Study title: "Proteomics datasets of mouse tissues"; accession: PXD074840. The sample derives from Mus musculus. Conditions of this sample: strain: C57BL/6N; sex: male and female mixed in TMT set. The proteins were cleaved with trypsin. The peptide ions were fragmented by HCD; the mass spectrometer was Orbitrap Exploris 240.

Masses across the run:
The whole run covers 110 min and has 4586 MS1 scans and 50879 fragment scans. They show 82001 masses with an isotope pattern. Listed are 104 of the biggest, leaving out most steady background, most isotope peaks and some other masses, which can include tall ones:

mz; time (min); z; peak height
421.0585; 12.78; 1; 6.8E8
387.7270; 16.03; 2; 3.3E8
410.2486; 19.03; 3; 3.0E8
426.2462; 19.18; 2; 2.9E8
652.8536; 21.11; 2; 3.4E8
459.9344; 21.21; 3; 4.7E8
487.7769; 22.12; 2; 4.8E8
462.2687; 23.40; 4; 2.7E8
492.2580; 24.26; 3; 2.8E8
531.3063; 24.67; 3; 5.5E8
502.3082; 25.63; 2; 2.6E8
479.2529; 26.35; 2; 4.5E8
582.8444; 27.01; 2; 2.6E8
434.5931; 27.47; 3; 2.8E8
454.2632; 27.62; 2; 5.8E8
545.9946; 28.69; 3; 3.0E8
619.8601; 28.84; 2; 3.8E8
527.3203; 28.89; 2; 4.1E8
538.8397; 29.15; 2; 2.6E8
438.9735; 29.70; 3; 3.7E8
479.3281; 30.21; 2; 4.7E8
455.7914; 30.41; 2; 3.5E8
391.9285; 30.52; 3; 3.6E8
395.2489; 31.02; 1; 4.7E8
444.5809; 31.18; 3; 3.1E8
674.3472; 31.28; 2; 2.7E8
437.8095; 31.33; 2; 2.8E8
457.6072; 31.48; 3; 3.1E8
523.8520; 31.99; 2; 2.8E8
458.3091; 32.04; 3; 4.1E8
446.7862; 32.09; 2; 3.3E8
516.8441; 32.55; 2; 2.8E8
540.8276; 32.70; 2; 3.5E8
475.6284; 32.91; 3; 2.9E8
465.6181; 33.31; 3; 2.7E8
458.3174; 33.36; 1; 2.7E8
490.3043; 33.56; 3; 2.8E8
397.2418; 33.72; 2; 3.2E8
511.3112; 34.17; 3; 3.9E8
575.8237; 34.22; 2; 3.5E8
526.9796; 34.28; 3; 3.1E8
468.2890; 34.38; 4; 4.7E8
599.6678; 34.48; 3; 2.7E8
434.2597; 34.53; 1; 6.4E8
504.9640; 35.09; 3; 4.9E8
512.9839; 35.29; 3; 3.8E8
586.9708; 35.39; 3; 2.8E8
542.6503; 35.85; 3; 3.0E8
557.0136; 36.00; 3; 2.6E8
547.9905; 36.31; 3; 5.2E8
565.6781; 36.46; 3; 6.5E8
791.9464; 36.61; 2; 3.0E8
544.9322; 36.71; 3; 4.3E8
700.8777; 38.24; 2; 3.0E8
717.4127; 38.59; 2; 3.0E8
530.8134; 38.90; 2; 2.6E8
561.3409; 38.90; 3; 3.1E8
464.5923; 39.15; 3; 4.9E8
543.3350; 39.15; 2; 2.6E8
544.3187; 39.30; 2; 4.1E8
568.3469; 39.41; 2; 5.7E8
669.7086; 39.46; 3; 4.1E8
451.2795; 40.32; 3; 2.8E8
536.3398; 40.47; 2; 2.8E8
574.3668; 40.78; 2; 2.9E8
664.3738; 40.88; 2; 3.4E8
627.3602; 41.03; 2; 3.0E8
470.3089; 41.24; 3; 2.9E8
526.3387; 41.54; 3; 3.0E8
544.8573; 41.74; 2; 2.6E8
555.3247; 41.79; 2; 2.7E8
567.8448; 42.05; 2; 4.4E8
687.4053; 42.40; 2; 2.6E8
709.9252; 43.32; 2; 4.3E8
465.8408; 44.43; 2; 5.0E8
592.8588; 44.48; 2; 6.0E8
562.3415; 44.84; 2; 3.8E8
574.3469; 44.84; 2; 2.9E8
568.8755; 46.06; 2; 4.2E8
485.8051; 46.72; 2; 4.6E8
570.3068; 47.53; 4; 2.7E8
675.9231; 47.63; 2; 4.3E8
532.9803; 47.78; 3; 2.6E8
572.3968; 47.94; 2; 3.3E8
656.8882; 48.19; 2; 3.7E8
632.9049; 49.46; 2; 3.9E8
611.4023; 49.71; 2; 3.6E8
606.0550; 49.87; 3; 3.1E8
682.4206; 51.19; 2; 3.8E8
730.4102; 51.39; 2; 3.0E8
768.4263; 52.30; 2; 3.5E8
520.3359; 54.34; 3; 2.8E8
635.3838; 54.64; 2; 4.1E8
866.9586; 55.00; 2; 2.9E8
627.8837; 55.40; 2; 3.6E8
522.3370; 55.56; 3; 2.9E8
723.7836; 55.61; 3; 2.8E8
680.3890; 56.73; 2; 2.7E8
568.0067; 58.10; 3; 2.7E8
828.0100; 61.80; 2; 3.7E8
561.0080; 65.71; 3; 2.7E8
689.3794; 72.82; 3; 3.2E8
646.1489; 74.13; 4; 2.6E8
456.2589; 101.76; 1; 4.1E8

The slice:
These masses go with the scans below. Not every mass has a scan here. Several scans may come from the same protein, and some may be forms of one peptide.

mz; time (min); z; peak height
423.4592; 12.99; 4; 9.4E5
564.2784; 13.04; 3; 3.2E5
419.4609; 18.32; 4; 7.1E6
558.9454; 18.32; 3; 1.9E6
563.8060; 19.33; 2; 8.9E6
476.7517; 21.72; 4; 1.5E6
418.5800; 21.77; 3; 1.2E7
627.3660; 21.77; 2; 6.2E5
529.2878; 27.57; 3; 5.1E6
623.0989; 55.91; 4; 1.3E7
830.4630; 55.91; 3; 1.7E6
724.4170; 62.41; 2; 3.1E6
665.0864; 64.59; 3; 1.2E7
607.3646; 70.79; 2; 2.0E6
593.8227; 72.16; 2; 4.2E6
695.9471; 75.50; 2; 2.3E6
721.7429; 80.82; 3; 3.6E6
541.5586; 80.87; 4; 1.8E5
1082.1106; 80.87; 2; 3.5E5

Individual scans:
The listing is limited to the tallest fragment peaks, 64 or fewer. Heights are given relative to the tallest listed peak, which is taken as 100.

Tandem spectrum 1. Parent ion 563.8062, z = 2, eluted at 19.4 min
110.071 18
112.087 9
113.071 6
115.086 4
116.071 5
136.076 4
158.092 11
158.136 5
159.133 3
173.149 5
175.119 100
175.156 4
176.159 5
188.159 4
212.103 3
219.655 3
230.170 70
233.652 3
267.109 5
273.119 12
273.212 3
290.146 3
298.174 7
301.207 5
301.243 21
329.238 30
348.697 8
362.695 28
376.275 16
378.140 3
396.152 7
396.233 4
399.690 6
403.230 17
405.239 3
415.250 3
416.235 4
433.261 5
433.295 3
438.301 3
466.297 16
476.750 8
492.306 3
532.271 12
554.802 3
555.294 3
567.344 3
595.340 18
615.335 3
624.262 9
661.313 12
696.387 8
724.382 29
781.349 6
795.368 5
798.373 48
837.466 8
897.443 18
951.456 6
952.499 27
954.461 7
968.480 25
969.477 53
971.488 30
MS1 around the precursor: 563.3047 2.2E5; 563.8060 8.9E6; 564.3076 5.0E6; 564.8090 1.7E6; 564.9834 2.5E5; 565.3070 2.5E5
Explained peaks: y1 at 175.119 | intact tag at 230.170 | y6 at 798.373 | b1 at 329.238 | b4 at 724.382 | b4++ at 362.695 | b6 at 952.499 | a1 at 301.243 | b3 at 595.340 | H immonium at 110.071 | y3 at 403.230 | b2 at 466.297 | y5 at 661.313 | y2-NH3 at 273.119 | y4 at 532.271 | y1-NH3 at 158.092 | R-NH3 immonium at 112.087 | b6++ at 476.750 | a4 at 696.387 | b5 at 837.466 | HEE internal at 396.152 | y6++ at 399.690 | y6-NH3 at 781.349 | HE internal at 267.109 | parent-NH3++ at 555.294 | a2 at 438.301 | a3 at 567.344 | HEE-H2O internal at 378.140 | y2 at 290.146 | parent-H2O++ at 554.802
Call: [TMT6plex]-VHEEIDR
ID confidence: 50%
Could also be: [TMT6plex]-VHEELDR, probability 50%
The sequence fits with Ile and with Leu.

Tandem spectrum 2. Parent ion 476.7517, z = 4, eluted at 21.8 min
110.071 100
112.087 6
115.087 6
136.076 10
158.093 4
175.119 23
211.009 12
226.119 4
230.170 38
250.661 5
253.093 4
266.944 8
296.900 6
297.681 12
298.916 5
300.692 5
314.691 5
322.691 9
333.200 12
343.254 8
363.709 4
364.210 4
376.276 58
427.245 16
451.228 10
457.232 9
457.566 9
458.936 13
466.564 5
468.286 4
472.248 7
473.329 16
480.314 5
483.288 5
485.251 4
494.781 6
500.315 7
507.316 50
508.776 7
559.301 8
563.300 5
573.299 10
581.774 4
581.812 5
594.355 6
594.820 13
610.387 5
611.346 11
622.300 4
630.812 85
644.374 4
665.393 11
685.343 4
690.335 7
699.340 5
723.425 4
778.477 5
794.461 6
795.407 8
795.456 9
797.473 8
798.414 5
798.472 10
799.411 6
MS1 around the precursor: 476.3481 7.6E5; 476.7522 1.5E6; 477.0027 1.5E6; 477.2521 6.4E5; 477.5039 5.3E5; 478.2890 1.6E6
Explained peaks: H immonium at 110.071 | b8++ at 630.812 | y1 at 376.276 | y2 at 507.316 | intact tag at 230.170 | b5++ at 427.245 | b3-NH3 at 611.346 | b7++ at 573.299 | Y immonium at 136.076 | y3++ at 322.691 | b9-H2O++ at 690.335 | b6++ at 508.776 | b2 at 500.315 | parent-H2O++++ at 472.248 | R-NH3 immonium at 112.087 | b2-NH3 at 483.288 | b3++ at 314.691 | b2++ at 250.661 | b9++ at 699.340 | b9+++ at 466.564 | QP internal at 226.119 | y3 at 644.374 | y7-NH3++ at 581.774 | DH internal at 253.093 | b8-NH3++ at 622.300
Call: [TMT6plex]-NRQPQYEDHMK[TMT6plex]
ID confidence: 99%
Could also be: -

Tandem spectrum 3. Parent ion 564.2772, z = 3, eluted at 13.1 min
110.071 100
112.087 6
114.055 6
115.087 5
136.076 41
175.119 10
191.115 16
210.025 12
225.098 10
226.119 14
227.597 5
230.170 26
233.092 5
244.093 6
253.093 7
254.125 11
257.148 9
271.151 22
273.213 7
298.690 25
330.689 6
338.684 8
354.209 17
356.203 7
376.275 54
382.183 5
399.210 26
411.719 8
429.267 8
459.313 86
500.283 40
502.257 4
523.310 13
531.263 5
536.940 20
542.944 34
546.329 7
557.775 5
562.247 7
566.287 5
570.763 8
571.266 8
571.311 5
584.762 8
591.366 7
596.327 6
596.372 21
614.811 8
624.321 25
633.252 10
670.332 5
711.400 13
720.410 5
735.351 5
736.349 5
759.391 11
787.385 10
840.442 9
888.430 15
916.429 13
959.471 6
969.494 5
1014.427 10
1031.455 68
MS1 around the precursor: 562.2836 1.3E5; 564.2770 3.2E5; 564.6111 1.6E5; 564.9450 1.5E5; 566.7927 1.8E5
Explained peaks: H immonium at 110.071 | y2-CH4SO at 459.313 | b8 at 1031.455 | y1 at 376.275 | Y immonium at 136.076 | parent-CH4SO+++ at 542.944 | intact tag at 230.170 | b3 at 399.210 | y3-CH4SO++ at 298.690 | b5 at 624.321 | b2 at 271.151 | y3-CH4SO at 596.372 | a7 at 888.430 | QP internal at 226.119 | b7 at 916.429 | y2 at 523.310 | y4-CH4SO at 711.400 | a6 at 759.391 | b2-NH3 at 254.125 | DH-CO internal at 225.098 | b6 at 787.385 | b8-NH3 at 1014.427 | PQYED internal at 633.252 | y5-CH4SO at 840.442 | b9++ at 584.762 | DH internal at 253.093 | a5 at 596.327 | R-NH3 immonium at 112.087 | y3++ at 330.689 | b3-NH3 at 382.183
Call: NRQPQYEDHM[Oxidation]K[TMT6plex]
ID confidence: 99%
Could also be: -

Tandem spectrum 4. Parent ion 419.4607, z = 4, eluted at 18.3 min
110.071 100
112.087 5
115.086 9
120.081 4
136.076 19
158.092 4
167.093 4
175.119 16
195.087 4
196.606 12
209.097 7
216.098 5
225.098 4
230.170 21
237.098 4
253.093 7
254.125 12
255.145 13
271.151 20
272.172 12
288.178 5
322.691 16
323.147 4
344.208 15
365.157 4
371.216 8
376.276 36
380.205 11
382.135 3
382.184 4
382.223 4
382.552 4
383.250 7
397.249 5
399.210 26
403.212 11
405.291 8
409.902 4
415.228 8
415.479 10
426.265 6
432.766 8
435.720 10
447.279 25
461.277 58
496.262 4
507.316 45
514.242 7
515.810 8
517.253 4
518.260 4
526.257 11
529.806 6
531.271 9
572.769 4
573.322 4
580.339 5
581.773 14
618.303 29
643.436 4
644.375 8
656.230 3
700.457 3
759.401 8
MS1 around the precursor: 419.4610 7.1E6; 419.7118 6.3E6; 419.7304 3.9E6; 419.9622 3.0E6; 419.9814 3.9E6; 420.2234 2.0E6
Relative to scan 2, the neutral mass is about 229.16 Da lighter. Shared peaks include scan 2's y1, y2, y3 and y3++. Shifted by that mass: that scan's b2 to 271.151.
Explained peaks: H immonium at 110.071 | y2 at 507.316 | y1 at 376.276 | b3 at 399.210 | intact tag at 230.170 | b2 at 271.151 | Y immonium at 136.076 | y3++ at 322.691 | y7-NH3++ at 581.773 | b2-NH3 at 254.125 | y6++ at 526.257 | y4++ at 380.205 | y5-H2O++ at 435.720 | y4 at 759.401 | a3 at 371.216 | y3 at 644.375 | DH internal at 253.093 | R-NH3 immonium at 112.087 | b4 at 496.262 | DH-CO internal at 225.098 | b3-NH3 at 382.184 | RQP internal at 382.223 | y6-H2O++ at 517.253 | EDH internal at 382.135
Call: NRQPQYEDHMK[TMT6plex]
ID confidence: 99%
Could also be: -

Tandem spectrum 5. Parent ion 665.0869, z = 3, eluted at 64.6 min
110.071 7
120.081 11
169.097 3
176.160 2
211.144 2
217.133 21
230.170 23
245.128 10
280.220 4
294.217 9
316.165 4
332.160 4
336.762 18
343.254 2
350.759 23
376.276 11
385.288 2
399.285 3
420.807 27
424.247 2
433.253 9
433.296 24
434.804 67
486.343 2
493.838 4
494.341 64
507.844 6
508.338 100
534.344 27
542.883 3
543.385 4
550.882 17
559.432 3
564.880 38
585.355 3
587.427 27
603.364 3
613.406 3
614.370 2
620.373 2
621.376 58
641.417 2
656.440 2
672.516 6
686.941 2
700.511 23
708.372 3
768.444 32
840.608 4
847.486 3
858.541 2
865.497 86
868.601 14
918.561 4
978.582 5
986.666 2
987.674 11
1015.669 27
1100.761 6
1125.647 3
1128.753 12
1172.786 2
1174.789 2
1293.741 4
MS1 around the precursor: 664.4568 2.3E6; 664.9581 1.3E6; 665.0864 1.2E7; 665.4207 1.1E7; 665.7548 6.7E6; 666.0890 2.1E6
Explained peaks: b5++ at 508.338 | y6 at 865.497 | b4++ at 434.804 | y4 at 621.376 | b6++ at 564.880 | y5 at 768.444 | b5 at 1015.669 | y3 at 534.344 | b1 at 587.427 | y2 at 433.296 | intact tag at 230.170 | b2++ at 350.759 | b2 at 700.511 | PF-CO internal at 217.133 | b4 at 868.601 | b6 at 1128.753 | a5 at 987.674 | F immonium at 120.081 | y1 at 376.276 | PF internal at 245.128 | y6++ at 433.253 | b1++ at 294.217 | a2 at 672.516 | a6 at 1100.761 | y7 at 978.582 | PAF internal at 316.165 | y10 at 1293.741 | PFS internal at 332.160 | a4 at 840.608 | b3++ at 399.285 | y6-H2O at 847.486 | PA internal at 169.097 | a1 at 559.432 | b7++ at 613.406 | y8 at 1125.647 | y4-H2O at 603.364 | IP internal at 211.144 | y6-H2O++ at 424.247 | b8++ at 686.941
Call: [TMT6plex]-K[TMT6plex]IPAFLPFSTGK[TMT6plex]
ID confidence: 99%
Could also be: -

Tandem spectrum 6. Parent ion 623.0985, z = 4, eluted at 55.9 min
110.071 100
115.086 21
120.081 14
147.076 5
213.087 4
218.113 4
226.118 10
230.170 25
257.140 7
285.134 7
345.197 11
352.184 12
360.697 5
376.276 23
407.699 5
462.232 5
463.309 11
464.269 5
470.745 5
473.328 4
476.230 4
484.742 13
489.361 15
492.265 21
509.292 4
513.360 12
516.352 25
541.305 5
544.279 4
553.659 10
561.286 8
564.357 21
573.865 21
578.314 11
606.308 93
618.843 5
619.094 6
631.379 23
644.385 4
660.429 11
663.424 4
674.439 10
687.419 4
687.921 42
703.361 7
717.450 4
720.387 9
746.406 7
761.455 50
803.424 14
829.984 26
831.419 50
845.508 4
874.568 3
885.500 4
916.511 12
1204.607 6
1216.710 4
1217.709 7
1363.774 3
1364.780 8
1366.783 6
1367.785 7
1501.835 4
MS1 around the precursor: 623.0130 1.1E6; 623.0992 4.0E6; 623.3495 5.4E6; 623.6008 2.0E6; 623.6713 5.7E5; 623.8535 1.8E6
Explained peaks: H immonium at 110.071 | b3 at 606.308 | y9++ at 761.455 | b5 at 831.419 | y8++ at 687.921 | y10++ at 829.984 | intact tag at 230.170 | y5++ at 516.352 | y1 at 376.276 | y7++ at 631.379 | b2 at 492.265 | y6++ at 573.865 | y2 at 489.361 | a5 at 803.424 | F immonium at 120.081 | b6++ at 484.742 | a3 at 578.314 | b1 at 345.197 | y4 at 674.439 | y10+++ at 553.659 | PQ internal at 226.118 | HF internal at 285.134 | b4 at 703.361 | HF-CO internal at 257.140 | parent-NH3++++ isotope at 619.094 | parent-NH3++++ at 618.843 | a2 at 464.269 | b6-NH3++ at 476.230 | y11-NH3++ at 885.500
Call: [TMT6plex]-DFNPQHFLDDK[TMT6plex]GQLK[TMT6plex]
ID confidence: 99%
Could also be: -

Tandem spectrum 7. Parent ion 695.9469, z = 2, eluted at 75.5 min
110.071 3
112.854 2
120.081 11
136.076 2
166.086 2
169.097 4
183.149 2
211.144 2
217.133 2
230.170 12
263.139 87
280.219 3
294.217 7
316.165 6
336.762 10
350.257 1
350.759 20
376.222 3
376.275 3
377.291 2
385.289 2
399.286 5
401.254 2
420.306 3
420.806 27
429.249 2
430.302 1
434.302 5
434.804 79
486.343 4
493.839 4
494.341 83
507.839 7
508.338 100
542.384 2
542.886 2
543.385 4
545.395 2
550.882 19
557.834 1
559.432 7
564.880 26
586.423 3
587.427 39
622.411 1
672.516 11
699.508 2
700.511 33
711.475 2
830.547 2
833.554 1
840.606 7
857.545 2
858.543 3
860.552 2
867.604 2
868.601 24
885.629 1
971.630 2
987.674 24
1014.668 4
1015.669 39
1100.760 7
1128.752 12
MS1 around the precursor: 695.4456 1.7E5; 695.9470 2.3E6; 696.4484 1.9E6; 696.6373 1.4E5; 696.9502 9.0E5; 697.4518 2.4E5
Against scan 5, this peptide measures about 602.36 Da lighter. The peaks in common include scan 5's b1, b2, b4, b4++, b5, b5++, b6 and b6++. Moved by the same mass: scan 5's y5 to 166.086 (y1 here), y6 to 263.139 (y2 here), y7 to 376.222 (y3 here).
Explained peaks: b5++ at 508.338 | y2 at 263.139 | b4++ at 434.804 | b5 at 1015.669 | b1 at 587.427 | b2 at 700.511 | b6++ at 564.880 | a5 at 987.674 | b4 at 868.601 | intact tag at 230.170 | b6 at 1128.752 | F immonium at 120.081 | a2 at 672.516 | a6 at 1100.760 | a4 at 840.606 | a1 at 559.432 | PAF internal at 316.165 | PA internal at 169.097 | y3 at 376.222 | IP internal at 211.144 | y1 at 166.086 | IPAF internal at 429.249 | IP-CO internal at 183.149
Call: [TMT6plex]-K[TMT6plex]IPAFLPF
ID confidence: 99%
Could also be: -

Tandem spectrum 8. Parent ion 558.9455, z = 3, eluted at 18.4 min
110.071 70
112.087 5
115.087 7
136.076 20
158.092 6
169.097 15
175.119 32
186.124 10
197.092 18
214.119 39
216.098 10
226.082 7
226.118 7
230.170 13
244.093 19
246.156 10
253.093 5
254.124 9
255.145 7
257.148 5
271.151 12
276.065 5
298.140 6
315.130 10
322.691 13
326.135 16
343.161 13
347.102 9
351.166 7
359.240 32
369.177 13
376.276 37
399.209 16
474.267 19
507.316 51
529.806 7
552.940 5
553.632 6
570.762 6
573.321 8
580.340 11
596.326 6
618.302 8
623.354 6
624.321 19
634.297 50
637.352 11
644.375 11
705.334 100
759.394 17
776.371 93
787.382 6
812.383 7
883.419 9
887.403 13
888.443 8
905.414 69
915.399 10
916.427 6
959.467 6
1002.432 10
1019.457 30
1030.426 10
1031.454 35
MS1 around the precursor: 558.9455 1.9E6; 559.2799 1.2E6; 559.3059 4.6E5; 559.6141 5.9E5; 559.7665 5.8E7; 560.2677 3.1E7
Same neutral mass as scan 4, at another charge and at about the same time. Shared peaks include scan 4's b2, b3, y1, y2, y3, y3++ and y4.
Explained peaks: H immonium at 110.071 | y2 at 507.316 | y1 at 376.276 | b8 at 1031.454 | Y immonium at 136.076 | b5 at 624.321 | y4 at 759.394 | b3 at 399.209 | y3++ at 322.691 | intact tag at 230.170 | b2 at 271.151 | y3 at 644.375 | b2-NH3 at 254.124 | y5 at 888.443 | b7 at 916.427 | b6 at 787.382 | a5 at 596.326 | parent-H2O+++ at 552.940 | R-NH3 immonium at 112.087
Call: NRQPQYEDHMK[TMT6plex]
ID confidence: 99%
Could also be: -

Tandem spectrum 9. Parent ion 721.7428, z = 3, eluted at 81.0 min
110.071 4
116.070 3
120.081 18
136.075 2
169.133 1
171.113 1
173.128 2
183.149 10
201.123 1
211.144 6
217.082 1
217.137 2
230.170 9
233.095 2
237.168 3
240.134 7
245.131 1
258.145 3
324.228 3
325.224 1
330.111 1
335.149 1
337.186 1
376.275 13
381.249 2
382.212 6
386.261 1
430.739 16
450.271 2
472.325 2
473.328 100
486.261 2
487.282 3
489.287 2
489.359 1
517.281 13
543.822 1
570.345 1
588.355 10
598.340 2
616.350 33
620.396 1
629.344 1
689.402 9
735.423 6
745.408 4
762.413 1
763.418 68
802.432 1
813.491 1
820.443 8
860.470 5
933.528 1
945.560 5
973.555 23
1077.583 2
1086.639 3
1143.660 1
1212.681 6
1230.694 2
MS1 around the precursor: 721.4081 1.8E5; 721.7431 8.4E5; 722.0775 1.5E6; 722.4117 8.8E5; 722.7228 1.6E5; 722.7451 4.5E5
Explained peaks: y2 at 473.328 | b5 at 763.418 | b4 at 616.350 | b7 at 973.555 | F immonium at 120.081 | y1 at 376.275 | b3 at 517.281 | PI-CO internal at 183.149 | y3 at 588.355 | intact tag at 230.170 | y4 at 689.402 | y5 at 820.443 | LGS-H2O internal at 240.134 | PI internal at 211.144 | a5 at 735.423 | b10-H2O at 1212.681 | b6 at 860.470 | a7 at 945.560 | b5-H2O at 745.408 | y2++ at 237.168 | b8 at 1086.639 | PIL internal at 324.228 | LGS internal at 258.145 | y8 at 1077.583 | b4-H2O at 598.340 | PILG internal at 381.249 | b10 at 1230.694 | a3 at 489.287 | SL-CO internal at 173.128 | MT internal at 233.095 | LG internal at 171.113 | SL internal at 201.123 | y5-H2O at 802.432 | b9 at 1143.660 | y3-H2O at 570.345 | y6 at 933.528 | FP internal at 245.131 | TD internal at 217.082
Call: [TMT6plex]-GTEVFPILGSLMTDPK[TMT6plex]
ID confidence: 99%
Could also be: -

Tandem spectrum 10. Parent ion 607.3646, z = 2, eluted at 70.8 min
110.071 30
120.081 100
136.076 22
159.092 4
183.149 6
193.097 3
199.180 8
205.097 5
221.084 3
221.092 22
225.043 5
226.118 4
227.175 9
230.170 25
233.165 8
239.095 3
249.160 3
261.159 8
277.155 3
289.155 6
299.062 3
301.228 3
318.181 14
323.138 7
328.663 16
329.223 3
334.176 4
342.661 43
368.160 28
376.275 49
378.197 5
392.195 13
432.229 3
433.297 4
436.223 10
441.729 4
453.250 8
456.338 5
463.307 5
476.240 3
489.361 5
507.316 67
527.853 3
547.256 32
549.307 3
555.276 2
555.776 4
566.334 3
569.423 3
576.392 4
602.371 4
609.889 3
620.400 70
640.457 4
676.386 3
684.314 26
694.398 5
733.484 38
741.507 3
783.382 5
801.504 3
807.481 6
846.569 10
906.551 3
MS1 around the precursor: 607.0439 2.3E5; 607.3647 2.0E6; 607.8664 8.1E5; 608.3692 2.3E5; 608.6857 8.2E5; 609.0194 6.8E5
Explained peaks: F immonium at 120.081 | y3 at 620.400 | y2 at 507.316 | y1 at 376.275 | y4 at 733.484 | b3 at 368.160 | intact tag at 230.170 | Y immonium at 136.076 | b2 at 221.092 | GFL internal at 318.181 | y5 at 846.569 | LL internal at 227.175 | LL-CO internal at 199.180 | FL-CO internal at 233.165 | FL internal at 261.159 | GF internal at 205.097 | a2 at 193.097
Call: YGFLLLMK[TMT6plex]
ID confidence: 99%
Could also be: -

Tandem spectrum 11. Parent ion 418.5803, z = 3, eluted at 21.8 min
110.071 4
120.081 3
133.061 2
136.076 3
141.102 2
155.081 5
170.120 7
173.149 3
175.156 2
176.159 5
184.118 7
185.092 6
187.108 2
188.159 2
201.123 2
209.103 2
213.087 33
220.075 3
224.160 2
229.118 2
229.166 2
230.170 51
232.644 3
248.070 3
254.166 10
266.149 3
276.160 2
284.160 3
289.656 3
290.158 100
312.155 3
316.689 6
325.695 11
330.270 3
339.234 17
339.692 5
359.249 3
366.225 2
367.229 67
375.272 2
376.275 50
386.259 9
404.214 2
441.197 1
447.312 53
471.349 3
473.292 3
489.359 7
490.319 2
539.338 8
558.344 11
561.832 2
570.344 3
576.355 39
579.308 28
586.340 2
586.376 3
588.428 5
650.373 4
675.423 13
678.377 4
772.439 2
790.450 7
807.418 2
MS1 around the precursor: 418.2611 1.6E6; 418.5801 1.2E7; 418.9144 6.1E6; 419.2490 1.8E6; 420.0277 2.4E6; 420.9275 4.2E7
Explained peaks: b3++ at 290.158 | b1 at 367.229 | y2 at 447.312 | intact tag at 230.170 | y1 at 376.275 | y3 at 576.355 | PD internal at 213.087 | b3 at 579.308 | a1 at 339.234 | y4 at 675.423 | y3-H2O at 558.344 | y5 at 790.450 | b1++ at 184.118 | PD-CO internal at 185.092 | b4++ at 339.692 | b4 at 678.377 | H immonium at 110.071 | PDV internal at 312.155 | y1-NH3 at 359.249 | b2++ at 232.644 | b5++ at 404.214 | y2++ at 224.160 | VE-CO internal at 201.123 | y5-H2O at 772.439 | VE internal at 229.118 | b5 at 807.418 | PDVE internal at 441.197
Call: [TMT6plex]-HPDVEAK[TMT6plex]
ID confidence: 99%
Could also be: -

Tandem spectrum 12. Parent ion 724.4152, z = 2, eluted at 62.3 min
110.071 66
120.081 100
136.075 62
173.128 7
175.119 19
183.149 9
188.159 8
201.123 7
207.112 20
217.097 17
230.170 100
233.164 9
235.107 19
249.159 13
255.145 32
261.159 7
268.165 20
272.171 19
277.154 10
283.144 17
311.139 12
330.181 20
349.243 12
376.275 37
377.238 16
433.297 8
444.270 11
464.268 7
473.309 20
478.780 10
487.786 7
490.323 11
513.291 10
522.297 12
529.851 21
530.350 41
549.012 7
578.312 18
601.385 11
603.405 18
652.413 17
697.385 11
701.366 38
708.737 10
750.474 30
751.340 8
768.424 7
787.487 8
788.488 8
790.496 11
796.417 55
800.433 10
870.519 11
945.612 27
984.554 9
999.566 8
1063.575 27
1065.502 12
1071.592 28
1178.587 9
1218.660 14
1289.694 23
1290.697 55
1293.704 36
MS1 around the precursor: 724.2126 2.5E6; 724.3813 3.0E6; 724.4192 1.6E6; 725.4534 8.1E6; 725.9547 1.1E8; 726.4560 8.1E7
Explained peaks: F immonium at 120.081 | intact tag at 230.170 | b5 at 796.417 | y2-NH3 at 255.145 | y10 at 1071.592 | b8 at 1063.575 | PLG internal at 268.165 | y2 at 272.171 | y1 at 175.119 | b3 at 578.312 | y6 at 652.413 | b1 at 377.238 | a1 at 349.243 | y8 at 870.519 | y9 at 984.554 | b2 at 464.268 | a5 at 768.424
Call: [TMT6plex]-FSNFAPLGIPR
ID confidence: 99%
Could also be: -
Probably co-isolated: [TMT6plex]-LFIFHSSLPTAEAPGK[TMT6plex] [z=3] - y1 at 376.275 | y2 at 433.297 | b2 at 490.323 | y3 at 530.350 | y4 at 601.385 | b3 at 603.405 | b4 at 750.474 | y8 at 999.566

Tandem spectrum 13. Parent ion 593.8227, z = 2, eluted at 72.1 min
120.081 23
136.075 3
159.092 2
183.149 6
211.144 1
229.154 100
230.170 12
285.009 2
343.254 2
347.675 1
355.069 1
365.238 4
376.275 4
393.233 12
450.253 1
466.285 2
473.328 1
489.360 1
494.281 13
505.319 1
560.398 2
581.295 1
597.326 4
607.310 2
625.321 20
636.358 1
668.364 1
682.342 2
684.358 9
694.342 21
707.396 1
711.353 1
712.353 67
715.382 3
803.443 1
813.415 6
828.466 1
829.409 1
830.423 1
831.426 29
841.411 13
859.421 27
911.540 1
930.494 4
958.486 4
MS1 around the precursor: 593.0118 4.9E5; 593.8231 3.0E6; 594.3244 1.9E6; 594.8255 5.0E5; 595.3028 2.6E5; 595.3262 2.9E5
Explained peaks: y2 at 229.154 | b4 at 712.353 | a5 at 831.426 | b5 at 859.421 | F immonium at 120.081 | b4-H2O at 694.342 | b3 at 625.321 | b2 at 494.281 | b5-H2O at 841.411 | intact tag at 230.170 | b1 at 393.233 | a4 at 684.358 | a1 at 365.238 | a6 at 930.494 | b6 at 958.486 | a3 at 597.326 | Y immonium at 136.075 | b3-H2O at 607.310 | a2 at 466.285 | y2-H2O at 211.144
Call: [TMT6plex]-YTMSFVPI
ID confidence: 99%
Could also be: -

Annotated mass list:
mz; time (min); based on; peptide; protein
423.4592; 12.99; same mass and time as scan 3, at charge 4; NRQPQYEDHM[Oxidation]K[TMT6plex]; Cyp2a12
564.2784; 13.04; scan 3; NRQPQYEDHM[Oxidation]K[TMT6plex]; Cyp2a12
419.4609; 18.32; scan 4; NRQPQYEDHMK[TMT6plex]; Cyp2a12
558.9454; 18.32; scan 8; NRQPQYEDHMK[TMT6plex]; Cyp2a12
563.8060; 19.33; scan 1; [TMT6plex]-VHEEIDR (I or L uncertain); Cyp2a12 (or a close relative)
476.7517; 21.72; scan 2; [TMT6plex]-NRQPQYEDHMK[TMT6plex]; Cyp2a12
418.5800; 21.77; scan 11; [TMT6plex]-HPDVEAK[TMT6plex]; Cyp2a12
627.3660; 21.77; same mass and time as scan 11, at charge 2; [TMT6plex]-HPDVEAK[TMT6plex]; Cyp2a12
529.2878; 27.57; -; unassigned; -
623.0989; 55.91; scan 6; [TMT6plex]-DFNPQHFLDDK[TMT6plex]GQLK[TMT6plex]; Cyp2a12
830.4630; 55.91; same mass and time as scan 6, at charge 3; [TMT6plex]-DFNPQHFLDDK[TMT6plex]GQLK[TMT6plex]; Cyp2a12
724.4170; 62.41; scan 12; [TMT6plex]-FSNFAPLGIPR; Cyp2a12
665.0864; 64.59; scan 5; [TMT6plex]-K[TMT6plex]IPAFLPFSTGK[TMT6plex]; Cyp2a12
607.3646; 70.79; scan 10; YGFLLLMK[TMT6plex]; Cyp2a12 (or a close relative)
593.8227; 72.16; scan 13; [TMT6plex]-YTMSFVPI; Cyp2a12
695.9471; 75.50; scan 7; [TMT6plex]-K[TMT6plex]IPAFLPF; Cyp2a12
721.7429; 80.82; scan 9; [TMT6plex]-GTEVFPILGSLMTDPK[TMT6plex]; Cyp2a12
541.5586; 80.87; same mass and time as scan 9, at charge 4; [TMT6plex]-GTEVFPILGSLMTDPK[TMT6plex]; Cyp2a12
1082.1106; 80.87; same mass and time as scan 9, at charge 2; [TMT6plex]-GTEVFPILGSLMTDPK[TMT6plex]; Cyp2a12

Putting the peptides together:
- Scans 1, 2, 3, 4, 5, 6, 7, 8, 9, 10, 11, 12 and 13: 10 peptides of Cytochrome P450 2A12 (Cyp2a12, P56593). These scans cover residues 310-331, 336-346, 360-370, 386-401, 408-434 and 485-492 of its 492 residues. 2 of the peptides could also come from a close relative.